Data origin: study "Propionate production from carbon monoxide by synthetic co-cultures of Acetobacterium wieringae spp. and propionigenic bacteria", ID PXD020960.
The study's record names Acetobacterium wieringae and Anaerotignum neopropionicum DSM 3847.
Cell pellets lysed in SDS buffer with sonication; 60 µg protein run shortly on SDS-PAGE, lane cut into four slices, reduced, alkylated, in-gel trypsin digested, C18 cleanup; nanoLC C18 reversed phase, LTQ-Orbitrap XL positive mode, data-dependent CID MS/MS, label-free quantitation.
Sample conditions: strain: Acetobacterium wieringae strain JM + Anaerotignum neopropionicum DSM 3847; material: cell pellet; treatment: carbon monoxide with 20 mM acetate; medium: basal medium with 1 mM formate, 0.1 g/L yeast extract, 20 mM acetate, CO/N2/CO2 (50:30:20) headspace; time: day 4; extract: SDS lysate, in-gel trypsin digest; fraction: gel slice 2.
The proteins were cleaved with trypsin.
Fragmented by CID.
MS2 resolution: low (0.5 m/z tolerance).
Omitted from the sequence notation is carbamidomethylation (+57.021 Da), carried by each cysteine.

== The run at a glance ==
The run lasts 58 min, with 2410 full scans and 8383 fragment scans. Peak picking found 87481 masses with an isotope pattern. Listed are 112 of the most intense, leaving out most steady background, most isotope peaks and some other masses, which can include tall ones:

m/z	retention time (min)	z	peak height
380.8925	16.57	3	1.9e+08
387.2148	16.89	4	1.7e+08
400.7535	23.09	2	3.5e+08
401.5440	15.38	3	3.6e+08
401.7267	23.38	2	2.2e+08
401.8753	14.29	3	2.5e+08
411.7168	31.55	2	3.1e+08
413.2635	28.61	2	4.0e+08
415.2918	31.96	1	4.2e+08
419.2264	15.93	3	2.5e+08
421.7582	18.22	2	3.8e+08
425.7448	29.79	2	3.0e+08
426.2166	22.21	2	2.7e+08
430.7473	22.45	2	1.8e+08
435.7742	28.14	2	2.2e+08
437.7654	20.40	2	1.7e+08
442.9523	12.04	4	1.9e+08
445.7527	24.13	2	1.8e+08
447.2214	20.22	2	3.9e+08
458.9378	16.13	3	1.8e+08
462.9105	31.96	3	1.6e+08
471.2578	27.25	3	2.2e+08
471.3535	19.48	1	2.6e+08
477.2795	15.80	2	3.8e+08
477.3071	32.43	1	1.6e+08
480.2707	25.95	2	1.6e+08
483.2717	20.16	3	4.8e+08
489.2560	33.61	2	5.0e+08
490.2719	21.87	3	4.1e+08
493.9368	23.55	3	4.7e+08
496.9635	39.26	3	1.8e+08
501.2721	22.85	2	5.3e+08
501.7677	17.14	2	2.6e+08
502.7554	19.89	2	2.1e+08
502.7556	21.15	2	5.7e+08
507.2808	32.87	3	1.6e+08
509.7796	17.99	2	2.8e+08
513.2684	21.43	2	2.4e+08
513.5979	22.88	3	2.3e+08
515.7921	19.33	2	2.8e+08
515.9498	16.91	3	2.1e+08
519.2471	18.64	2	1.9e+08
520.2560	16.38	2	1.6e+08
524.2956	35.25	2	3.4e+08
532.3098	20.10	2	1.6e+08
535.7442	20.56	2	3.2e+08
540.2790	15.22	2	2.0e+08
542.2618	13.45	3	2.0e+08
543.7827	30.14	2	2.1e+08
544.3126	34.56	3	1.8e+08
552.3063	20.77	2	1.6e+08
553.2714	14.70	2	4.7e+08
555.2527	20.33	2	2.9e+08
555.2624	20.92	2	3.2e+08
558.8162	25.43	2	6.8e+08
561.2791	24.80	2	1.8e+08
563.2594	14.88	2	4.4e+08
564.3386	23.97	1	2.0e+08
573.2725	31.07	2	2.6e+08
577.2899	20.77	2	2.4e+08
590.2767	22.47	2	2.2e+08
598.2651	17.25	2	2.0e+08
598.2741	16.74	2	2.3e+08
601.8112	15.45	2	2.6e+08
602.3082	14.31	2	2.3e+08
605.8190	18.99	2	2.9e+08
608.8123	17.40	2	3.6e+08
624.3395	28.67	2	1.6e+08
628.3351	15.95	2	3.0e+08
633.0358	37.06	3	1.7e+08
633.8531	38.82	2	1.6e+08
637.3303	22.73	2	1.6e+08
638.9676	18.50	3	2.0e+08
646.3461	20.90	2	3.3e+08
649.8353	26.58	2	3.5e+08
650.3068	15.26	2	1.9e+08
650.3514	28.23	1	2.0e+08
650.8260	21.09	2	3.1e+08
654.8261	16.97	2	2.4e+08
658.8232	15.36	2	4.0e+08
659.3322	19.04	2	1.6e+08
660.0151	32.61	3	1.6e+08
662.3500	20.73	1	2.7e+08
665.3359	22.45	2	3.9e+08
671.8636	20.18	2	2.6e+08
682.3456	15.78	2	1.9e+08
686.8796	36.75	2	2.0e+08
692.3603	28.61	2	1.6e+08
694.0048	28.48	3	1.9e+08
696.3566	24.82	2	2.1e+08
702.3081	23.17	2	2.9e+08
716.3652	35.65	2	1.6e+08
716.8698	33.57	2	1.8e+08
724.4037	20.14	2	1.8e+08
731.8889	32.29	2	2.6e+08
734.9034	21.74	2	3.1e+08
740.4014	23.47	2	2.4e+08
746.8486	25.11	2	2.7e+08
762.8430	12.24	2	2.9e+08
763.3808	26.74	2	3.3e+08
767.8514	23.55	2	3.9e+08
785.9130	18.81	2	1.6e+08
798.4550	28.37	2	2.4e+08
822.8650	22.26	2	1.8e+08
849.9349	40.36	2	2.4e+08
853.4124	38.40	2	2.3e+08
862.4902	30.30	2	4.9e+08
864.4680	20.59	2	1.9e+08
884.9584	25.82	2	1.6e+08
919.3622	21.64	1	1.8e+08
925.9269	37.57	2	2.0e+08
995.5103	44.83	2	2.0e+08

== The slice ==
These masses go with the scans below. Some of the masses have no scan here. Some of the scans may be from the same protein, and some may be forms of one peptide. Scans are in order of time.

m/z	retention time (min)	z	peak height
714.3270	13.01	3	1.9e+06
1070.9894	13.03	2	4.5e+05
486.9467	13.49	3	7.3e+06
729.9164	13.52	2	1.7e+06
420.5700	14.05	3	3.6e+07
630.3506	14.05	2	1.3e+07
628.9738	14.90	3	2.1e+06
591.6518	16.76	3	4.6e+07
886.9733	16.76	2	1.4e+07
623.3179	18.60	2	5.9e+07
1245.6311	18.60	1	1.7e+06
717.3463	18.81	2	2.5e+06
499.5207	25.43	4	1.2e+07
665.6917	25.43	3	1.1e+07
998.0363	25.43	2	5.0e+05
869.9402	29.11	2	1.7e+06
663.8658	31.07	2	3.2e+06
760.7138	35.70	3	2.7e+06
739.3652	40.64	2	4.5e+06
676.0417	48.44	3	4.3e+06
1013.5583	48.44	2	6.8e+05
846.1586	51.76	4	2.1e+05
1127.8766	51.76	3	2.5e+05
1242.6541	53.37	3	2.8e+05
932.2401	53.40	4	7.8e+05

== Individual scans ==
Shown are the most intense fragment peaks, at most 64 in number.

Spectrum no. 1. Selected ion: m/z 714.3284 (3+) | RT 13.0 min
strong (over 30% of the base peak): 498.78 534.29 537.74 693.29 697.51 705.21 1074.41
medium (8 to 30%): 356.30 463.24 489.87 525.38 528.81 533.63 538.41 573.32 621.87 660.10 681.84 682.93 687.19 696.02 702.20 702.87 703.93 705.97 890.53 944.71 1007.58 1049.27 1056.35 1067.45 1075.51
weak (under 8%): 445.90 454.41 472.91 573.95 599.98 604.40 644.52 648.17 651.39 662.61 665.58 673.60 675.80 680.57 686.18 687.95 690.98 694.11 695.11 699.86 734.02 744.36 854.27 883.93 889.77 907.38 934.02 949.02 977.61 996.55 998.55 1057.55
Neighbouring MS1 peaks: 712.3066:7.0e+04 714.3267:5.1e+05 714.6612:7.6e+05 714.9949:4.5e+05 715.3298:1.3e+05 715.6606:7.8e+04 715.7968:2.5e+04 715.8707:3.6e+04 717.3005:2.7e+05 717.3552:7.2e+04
Annotation: y6 651.39; y9 890.53; y11 1074.41; y11++ 537.74; y12++ 573.32; y14++ 644.52; y19++ 883.93; b6 696.02; b9++ 463.24; b10++ 498.78; b11 1067.45; b11++ 534.29; y7-NH3 705.21; y11-H2O++ 528.81; b9-H2O 907.38; b11-H2O 1049.27; b11-H2O++ 525.38; y11 13C 1075.51
Candidate: QVM[Oxidation]SSM[Oxidation]SAAAAPSPAACGTVSK
Estimated probability: 0.90

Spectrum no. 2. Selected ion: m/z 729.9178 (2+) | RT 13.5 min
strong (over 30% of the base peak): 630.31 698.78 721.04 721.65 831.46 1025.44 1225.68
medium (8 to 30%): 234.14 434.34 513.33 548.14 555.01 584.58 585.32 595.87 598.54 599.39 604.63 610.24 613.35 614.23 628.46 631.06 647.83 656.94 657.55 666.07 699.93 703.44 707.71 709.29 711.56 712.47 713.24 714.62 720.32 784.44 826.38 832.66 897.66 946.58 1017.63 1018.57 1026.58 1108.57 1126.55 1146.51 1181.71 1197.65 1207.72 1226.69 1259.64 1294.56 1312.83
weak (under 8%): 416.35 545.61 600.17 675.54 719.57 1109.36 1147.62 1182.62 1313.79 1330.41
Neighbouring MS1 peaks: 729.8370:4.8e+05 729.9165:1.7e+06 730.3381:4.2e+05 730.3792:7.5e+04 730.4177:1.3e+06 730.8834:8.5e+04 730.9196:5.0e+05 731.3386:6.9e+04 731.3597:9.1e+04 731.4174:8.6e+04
Annotation: y2 234.14; y4 434.34; y6 675.54; y7 831.46; y8 946.58; y9 1017.63; y10 1146.51; y11 1259.64; y11++ 630.31; b5 513.33; b6 628.46; b7 784.44; b8 897.66; b9 1025.44; b10 1126.55; b11 1225.68; b12 1312.83; b6-H2O 610.24; b10-H2O 1108.57; b11-H2O 1207.72; b12-H2O 1294.56; precursor-H2O++ 721.04; y9 13C 1018.57; b9 13C 1026.58; y10 13C 1147.62; b11 13C 1226.69; b12 13C 1313.79
Candidate: AKIEADRLQTVSK
Estimated probability: 0.98

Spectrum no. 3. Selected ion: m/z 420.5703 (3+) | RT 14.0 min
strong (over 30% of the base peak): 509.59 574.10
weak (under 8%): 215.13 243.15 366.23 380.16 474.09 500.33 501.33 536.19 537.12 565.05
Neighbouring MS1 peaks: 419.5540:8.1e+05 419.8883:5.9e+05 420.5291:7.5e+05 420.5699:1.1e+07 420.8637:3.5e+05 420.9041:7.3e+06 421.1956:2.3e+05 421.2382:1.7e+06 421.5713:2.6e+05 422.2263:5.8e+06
Annotation: y8++ 474.09; y9++ 509.59; y10++ 574.10; b2 243.15; y9-H2O++ 500.33; y10-H2O++ 565.05
Candidate: IEADRLQTVSK
Estimated probability: 0.90

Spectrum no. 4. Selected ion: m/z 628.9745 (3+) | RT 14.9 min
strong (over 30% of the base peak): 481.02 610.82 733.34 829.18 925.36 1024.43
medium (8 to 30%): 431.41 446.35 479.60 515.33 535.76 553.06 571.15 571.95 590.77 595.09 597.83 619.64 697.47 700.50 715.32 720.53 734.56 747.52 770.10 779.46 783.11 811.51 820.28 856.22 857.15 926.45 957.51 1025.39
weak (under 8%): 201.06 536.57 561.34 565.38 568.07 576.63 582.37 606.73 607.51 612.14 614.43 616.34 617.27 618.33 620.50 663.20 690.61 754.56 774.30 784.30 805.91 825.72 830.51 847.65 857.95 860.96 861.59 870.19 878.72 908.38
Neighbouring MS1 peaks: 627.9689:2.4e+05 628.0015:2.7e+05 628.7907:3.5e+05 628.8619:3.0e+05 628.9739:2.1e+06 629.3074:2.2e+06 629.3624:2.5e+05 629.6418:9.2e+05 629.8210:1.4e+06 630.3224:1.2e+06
Annotation: no assignments
Candidate: no confident match

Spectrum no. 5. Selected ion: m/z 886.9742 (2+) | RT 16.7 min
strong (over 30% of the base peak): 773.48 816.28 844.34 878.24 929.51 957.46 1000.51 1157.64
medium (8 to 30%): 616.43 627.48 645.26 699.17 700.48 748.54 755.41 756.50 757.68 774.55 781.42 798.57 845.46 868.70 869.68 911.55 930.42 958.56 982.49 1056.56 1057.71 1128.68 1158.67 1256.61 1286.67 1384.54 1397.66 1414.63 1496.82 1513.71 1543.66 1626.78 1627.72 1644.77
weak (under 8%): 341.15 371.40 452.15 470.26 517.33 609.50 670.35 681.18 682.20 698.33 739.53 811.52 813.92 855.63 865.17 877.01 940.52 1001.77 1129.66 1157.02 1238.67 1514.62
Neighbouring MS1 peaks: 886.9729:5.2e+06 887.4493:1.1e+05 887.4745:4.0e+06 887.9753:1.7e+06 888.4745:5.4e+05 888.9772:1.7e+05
Annotation: y4 517.33; y5 645.26; y6 773.48; y7 844.34; y8 957.46; y9 1056.56; y10 1157.64; y11 1286.67; y12 1414.63; y13 1543.66; y14 1644.77; b5 616.43; b7 816.28; b8 929.51; b9 1000.51; b10 1128.68; b11 1256.61; b12 1384.54; b13 1513.71; b14 1626.78; y6-H2O 755.41; y8-NH3 940.52; y12-NH3 1397.66; b3-H2O 341.15; b8-H2O 911.55; b9-H2O 982.49; b11-H2O 1238.67; precursor-H2O++ 878.24; y6 13C 774.55; y7 13C 845.46; b8 13C 930.42; y8 13C 958.56; y9 13C 1057.71; b10 13C 1129.66; y10 13C 1158.67; b13 13C 1514.62; b14 13C 1627.72
Candidate: KTEQETVLAQQQEIK
Estimated probability: 0.99

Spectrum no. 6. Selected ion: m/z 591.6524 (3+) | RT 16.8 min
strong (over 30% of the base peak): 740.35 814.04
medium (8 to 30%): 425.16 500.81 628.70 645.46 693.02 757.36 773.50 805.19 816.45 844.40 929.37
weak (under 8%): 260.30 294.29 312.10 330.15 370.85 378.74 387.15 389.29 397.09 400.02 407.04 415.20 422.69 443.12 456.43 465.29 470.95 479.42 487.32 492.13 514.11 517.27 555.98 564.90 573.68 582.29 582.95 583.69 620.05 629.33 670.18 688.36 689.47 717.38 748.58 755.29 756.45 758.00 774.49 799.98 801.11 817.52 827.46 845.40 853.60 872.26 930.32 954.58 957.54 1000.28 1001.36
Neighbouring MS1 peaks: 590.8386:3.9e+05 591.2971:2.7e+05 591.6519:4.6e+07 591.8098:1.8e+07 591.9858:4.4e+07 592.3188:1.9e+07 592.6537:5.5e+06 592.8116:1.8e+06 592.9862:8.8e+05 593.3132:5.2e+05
Same neutral mass as scan 5, in a different charge state and at about the same time. The peaks in common include that scan's b7, b8, y4, y5, y6, y7 and y8.
Annotation: y2 260.30; y3 389.29; y4 517.27; y5 645.46; y6 773.50; y7 844.40; y7++ 422.69; y8 957.54; y8++ 479.42; b6 717.38; b7 816.45; b8 929.37; b8++ 465.29; b9++ 500.81; b10++ 564.90; b11++ 628.70; b12++ 693.02; b13++ 757.36; b14++ 814.04; b14-H2O++ 805.19; y6 13C 774.49; b7 13C 817.52; y7 13C 845.40; b8 13C 930.32
Candidate: KTEQETVLAQQQEIK
Estimated probability: 0.99

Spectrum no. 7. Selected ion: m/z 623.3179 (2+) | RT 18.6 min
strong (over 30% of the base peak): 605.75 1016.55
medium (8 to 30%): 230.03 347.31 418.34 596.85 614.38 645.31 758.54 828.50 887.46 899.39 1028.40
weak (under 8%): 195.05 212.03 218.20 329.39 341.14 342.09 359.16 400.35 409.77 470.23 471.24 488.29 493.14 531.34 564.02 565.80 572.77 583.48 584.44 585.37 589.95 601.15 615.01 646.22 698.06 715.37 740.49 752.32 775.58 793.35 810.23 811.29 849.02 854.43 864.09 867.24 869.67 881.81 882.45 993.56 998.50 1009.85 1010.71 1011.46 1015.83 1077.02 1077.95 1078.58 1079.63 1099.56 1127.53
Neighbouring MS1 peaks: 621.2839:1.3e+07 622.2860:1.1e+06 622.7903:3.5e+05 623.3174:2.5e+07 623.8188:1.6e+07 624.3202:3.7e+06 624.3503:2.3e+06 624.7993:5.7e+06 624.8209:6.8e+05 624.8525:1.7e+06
Annotation: y2 218.20; y3 347.31; y4 418.34; y5 531.34; y6 645.31; y7 758.54; y8 887.46; y9 1016.55; y10++ 572.77; b2 230.03; b3 359.16; b4 488.29; b5 601.15; b6 715.37; b7 828.50; b8 899.39; b9 1028.40; b10 1099.56; y9-H2O 998.50; b3-NH3 342.09; b4-H2O 470.23; b7-NH3 811.29; b8-NH3 882.45; b9-NH3 1011.46; precursor-H2O++ 614.38; y6 13C 646.22
Candidate: TQEELNIAEAK
Estimated probability: 0.99

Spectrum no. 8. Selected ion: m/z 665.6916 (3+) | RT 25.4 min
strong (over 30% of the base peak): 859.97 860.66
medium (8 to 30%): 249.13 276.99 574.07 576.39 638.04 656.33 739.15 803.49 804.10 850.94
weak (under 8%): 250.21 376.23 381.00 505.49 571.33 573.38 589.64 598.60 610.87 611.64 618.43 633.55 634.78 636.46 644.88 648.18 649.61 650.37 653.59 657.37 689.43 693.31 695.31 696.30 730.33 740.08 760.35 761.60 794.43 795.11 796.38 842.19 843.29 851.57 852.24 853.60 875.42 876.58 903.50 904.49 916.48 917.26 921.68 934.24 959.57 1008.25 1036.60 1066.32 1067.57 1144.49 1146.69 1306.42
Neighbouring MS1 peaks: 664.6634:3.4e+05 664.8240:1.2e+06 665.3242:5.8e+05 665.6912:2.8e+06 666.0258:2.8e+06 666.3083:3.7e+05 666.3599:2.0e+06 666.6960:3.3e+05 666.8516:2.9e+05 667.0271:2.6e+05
Annotation: y3 376.23; y5 576.39; y6 689.43; y7 760.35; y8 875.42; y11 1146.69; y11++ 574.07; y12++ 638.04; y14++ 739.15; y15++ 803.49; y16++ 859.97; b2 276.99; b11++ 618.43; y16-H2O++ 850.94; b8-NH3 903.50; a2 249.13; y8 13C 876.58
Candidate: YIIESDKASLDALAETKK
Estimated probability: 0.99

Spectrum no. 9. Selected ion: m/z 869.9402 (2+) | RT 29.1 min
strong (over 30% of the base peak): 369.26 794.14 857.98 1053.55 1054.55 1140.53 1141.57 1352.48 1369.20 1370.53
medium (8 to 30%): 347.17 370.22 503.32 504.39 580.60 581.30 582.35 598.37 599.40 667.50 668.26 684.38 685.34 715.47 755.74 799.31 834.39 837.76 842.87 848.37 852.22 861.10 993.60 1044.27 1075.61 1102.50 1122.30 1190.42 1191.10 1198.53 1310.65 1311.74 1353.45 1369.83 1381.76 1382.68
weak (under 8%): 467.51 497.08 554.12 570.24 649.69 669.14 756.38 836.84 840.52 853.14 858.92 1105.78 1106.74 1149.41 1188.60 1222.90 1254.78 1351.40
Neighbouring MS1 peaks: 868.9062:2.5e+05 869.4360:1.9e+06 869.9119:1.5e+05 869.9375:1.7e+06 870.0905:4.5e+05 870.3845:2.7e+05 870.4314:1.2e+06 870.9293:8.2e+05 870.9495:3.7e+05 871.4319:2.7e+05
Annotation: no assignments
Candidate: no confident match

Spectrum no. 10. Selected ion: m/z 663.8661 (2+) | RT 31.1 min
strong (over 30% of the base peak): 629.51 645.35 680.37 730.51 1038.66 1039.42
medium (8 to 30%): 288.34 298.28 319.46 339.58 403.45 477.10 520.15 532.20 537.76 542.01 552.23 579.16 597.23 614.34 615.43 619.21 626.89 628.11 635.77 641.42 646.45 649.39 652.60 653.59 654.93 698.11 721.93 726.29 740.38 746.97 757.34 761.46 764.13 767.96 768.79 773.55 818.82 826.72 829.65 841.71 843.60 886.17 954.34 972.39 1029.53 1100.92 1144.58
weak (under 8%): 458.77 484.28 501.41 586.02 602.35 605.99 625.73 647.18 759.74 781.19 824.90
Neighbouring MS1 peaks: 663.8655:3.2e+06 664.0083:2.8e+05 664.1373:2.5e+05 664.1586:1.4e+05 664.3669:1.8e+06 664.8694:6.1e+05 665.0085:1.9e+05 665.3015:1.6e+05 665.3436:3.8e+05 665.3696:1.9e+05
Annotation: y2 288.34; y3 403.45; y4 532.20; y5 629.51; y6 730.51; y7 843.60; y9 1029.53; b3 298.28; b5 484.28; precursor-H2O++ 654.93
Candidate: LLAGELTPEDLR
Estimated probability: 0.99

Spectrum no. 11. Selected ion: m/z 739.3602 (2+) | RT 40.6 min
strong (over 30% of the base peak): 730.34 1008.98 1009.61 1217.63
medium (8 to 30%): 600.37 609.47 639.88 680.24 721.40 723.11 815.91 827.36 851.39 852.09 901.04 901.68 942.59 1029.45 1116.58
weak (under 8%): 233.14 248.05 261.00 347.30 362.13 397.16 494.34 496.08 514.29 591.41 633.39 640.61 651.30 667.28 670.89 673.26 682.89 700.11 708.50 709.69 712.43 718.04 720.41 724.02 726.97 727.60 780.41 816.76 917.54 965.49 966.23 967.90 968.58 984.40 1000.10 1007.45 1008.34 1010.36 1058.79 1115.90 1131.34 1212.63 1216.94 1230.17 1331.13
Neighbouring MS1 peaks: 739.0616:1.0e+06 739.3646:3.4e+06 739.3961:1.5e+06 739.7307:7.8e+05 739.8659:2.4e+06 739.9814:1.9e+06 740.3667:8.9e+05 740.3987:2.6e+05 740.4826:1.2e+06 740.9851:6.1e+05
Annotation: y2 248.05; y3 347.30; y4 494.34; y5 609.47; y6 680.24; y7 827.36; y8 942.59; y9 1029.45; y10 1116.58; y11 1217.63; y12++ 682.89; b3 362.13; b6 651.30; b9 984.40; y5-H2O 591.41; y11-H2O++ 600.37; b6-H2O 633.39; b7-H2O 780.41; b8-H2O 851.39; b11-H2O 1212.63; a2 233.14; precursor-H2O++ 730.34
Candidate: LFTSSDFADFVTK
Estimated probability: 0.90

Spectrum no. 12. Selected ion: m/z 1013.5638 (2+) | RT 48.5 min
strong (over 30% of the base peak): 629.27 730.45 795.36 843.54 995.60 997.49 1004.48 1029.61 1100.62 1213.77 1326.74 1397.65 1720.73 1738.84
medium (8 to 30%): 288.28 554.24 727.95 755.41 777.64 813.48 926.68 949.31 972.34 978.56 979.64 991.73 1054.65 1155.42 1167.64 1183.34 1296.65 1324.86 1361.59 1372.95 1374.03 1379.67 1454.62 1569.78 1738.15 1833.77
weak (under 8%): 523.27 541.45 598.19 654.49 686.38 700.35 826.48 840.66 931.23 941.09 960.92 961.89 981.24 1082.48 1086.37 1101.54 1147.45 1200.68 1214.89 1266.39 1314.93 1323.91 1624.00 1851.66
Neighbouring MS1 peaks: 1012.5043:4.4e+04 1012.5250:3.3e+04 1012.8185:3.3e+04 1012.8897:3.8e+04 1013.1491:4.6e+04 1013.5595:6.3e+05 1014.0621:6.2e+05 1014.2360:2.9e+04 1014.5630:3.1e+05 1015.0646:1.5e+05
Relative to scan 10, this peptide measures about 699.40 Da heavier. Shared peaks include that scan's y2, y5, y6, y7 and y9. Moved by the same mass: that scan's b3 to 997.49 (b9 here).
Annotation: y2 288.28; y5 629.27; y6 730.45; y7 843.54; y8 972.34; y9 1029.61; y10 1100.62; y11 1213.77; y12 1326.74; y13 1454.62; y13++ 727.95; y14 1569.78; y17++ 949.31; b6 700.35; b7 813.48; b8 926.68; b9 997.49; b10 1054.65; b12 1296.65; b13 1397.65; b15 1624.00; b16 1738.84; y7-NH3 826.48; y10-H2O 1082.48; b5-H2O 554.24; b7-H2O 795.36; b9-H2O 979.64; b13-H2O 1379.67; precursor-H2O++ 1004.48; y10 13C 1101.54; y11 13C 1214.89
Candidate: ELTLDKLLAGELTPEDLR
Estimated probability: 0.99

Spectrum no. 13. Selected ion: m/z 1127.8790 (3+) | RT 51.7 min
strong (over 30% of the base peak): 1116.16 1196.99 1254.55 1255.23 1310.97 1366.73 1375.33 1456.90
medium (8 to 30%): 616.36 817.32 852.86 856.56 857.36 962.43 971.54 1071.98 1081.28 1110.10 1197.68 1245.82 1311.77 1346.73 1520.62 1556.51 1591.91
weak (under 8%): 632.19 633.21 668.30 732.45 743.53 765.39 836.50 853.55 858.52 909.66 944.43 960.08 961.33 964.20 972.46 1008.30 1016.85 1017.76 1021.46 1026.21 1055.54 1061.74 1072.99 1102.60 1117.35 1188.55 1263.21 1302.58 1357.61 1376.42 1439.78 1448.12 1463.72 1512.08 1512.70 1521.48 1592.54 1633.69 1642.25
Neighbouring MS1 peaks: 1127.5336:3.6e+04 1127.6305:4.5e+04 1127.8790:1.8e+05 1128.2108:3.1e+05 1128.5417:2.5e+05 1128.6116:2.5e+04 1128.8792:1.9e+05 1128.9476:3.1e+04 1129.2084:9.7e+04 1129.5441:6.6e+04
Annotation: y6 765.39; y7 836.50; y9 1021.46; y15 1633.69; y15++ 817.32; y16++ 852.86; y17++ 909.66; y20++ 1081.28; y22++ 1196.99; y23++ 1254.55; y24++ 1310.97; y25++ 1375.33; y26++ 1456.90; y27++ 1520.62; y28++ 1556.51; y29++ 1591.91; y20-H2O++ 1071.98; b6-NH3 616.36; b8-H2O 856.56; b8-NH3 857.36; b9-H2O or y26+++ 971.54; b8-NH3 13C 858.52
Candidate: QAAAQYQIDMTQNTIAGIEAEIGKANEEMSR
Estimated probability: 0.99

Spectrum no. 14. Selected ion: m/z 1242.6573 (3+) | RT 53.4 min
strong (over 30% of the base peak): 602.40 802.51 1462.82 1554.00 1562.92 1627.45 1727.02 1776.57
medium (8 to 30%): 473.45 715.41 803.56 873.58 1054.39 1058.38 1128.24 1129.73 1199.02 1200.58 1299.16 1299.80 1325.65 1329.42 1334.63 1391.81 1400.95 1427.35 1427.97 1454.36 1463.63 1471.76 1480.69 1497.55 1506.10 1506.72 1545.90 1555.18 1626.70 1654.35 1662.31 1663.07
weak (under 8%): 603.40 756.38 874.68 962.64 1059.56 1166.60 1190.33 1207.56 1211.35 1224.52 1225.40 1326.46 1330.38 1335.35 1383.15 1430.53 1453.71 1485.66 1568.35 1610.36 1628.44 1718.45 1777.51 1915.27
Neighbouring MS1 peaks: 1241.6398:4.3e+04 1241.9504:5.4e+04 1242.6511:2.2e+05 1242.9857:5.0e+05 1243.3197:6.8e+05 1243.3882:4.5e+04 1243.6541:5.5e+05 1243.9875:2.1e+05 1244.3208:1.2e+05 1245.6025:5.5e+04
Annotation: y4 473.45; y5 602.40; y6 715.41; y7 802.51; y8 873.58; y10 1058.38; y11 1129.73; y12 1200.58; y14 1400.95; y15 1471.76; y26++ 1329.42; y29++ 1485.66; b7 756.38; b14 1480.69; b21++ 1128.24; b23++ 1199.02; b25++ 1299.16; b26++ 1334.63; b27++ 1391.81; b28++ 1427.35; b29++ 1462.82; b30++ 1506.72; b31++ 1562.92; b32++ 1627.45; b33++ 1663.07; b34++ 1727.02; b35++ 1776.57; b23-H2O++ 1190.33; b30-H2O++ 1497.55; b31-H2O++ or y16-NH3 1554.00; y5 13C 603.40; y7 13C 803.56; y8 13C 874.68; y10 13C 1059.56
Candidate: AQKDSLLAQNQAIVAEYQAIVAAEAANAASIEAQVR
Estimated probability: 0.90

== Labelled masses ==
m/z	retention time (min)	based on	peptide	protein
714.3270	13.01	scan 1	QVM[Oxidation]SSM[Oxidation]SAAAAPSPAACGTVSK	pduE
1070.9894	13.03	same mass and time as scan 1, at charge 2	QVM[Oxidation]SSM[Oxidation]SAAAAPSPAACGTVSK	pduE
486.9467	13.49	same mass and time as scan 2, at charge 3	AKIEADRLQTVSK	Peptidoglycan DD-metalloendopeptidase family protein (A0A5D0WQ24)
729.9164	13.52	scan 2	AKIEADRLQTVSK	Peptidoglycan DD-metalloendopeptidase family protein (A0A5D0WQ24)
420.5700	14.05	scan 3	IEADRLQTVSK	Peptidoglycan DD-metalloendopeptidase family protein (A0A5D0WQ24)
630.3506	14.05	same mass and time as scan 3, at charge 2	IEADRLQTVSK	Peptidoglycan DD-metalloendopeptidase family protein (A0A5D0WQ24)
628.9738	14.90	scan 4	not assigned	-
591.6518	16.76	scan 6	KTEQETVLAQQQEIK	Peptidoglycan DD-metalloendopeptidase family protein (A0A5D0WQ24)
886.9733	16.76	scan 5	KTEQETVLAQQQEIK	Peptidoglycan DD-metalloendopeptidase family protein (A0A5D0WQ24)
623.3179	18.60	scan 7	TQEELNIAEAK	Peptidoglycan DD-metalloendopeptidase family protein (A0A5D0WQ24)
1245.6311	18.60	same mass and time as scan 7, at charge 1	TQEELNIAEAK	Peptidoglycan DD-metalloendopeptidase family protein (A0A5D0WQ24)
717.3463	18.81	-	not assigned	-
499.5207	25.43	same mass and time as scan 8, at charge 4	YIIESDKASLDALAETKK	Peptidoglycan DD-metalloendopeptidase family protein (A0A5D0WQ24)
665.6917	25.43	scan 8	YIIESDKASLDALAETKK	Peptidoglycan DD-metalloendopeptidase family protein (A0A5D0WQ24)
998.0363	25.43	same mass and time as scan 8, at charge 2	YIIESDKASLDALAETKK	Peptidoglycan DD-metalloendopeptidase family protein (A0A5D0WQ24)
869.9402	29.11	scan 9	not assigned	-
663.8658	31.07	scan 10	LLAGELTPEDLR	pduE
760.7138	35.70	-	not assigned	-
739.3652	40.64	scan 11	LFTSSDFADFVTK	Peptidoglycan DD-metalloendopeptidase family protein (A0A5D0WQ24)
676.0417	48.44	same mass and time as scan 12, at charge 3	ELTLDKLLAGELTPEDLR	pduE
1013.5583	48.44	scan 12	ELTLDKLLAGELTPEDLR	pduE
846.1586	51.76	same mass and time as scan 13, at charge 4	QAAAQYQIDMTQNTIAGIEAEIGKANEEMSR	Peptidoglycan DD-metalloendopeptidase family protein (A0A5D0WQ24)
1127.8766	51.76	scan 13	QAAAQYQIDMTQNTIAGIEAEIGKANEEMSR	Peptidoglycan DD-metalloendopeptidase family protein (A0A5D0WQ24)
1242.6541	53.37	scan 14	AQKDSLLAQNQAIVAEYQAIVAAEAANAASIEAQVR	Peptidoglycan DD-metalloendopeptidase family protein (A0A5D0WQ24)
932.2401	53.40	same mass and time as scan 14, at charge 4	AQKDSLLAQNQAIVAEYQAIVAAEAANAASIEAQVR	Peptidoglycan DD-metalloendopeptidase family protein (A0A5D0WQ24)

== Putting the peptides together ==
- Scans 1, 10 and 12: 3 peptides of Diol dehydratase small subunit (pduE, A0A1F2PGS5). These scans cover residues 13-34 and 57-74 of its 167 residues.
- Scans 2, 3, 5, 6, 7, 8, 11, 13 and 14: 8 peptides of Peptidoglycan DD-metalloendopeptidase family protein (FXB42_08500, A0A5D0WQ24). These scans cover residues 40-70, 92-102, 129-141, 147-164 and 171-234 of its 389 residues.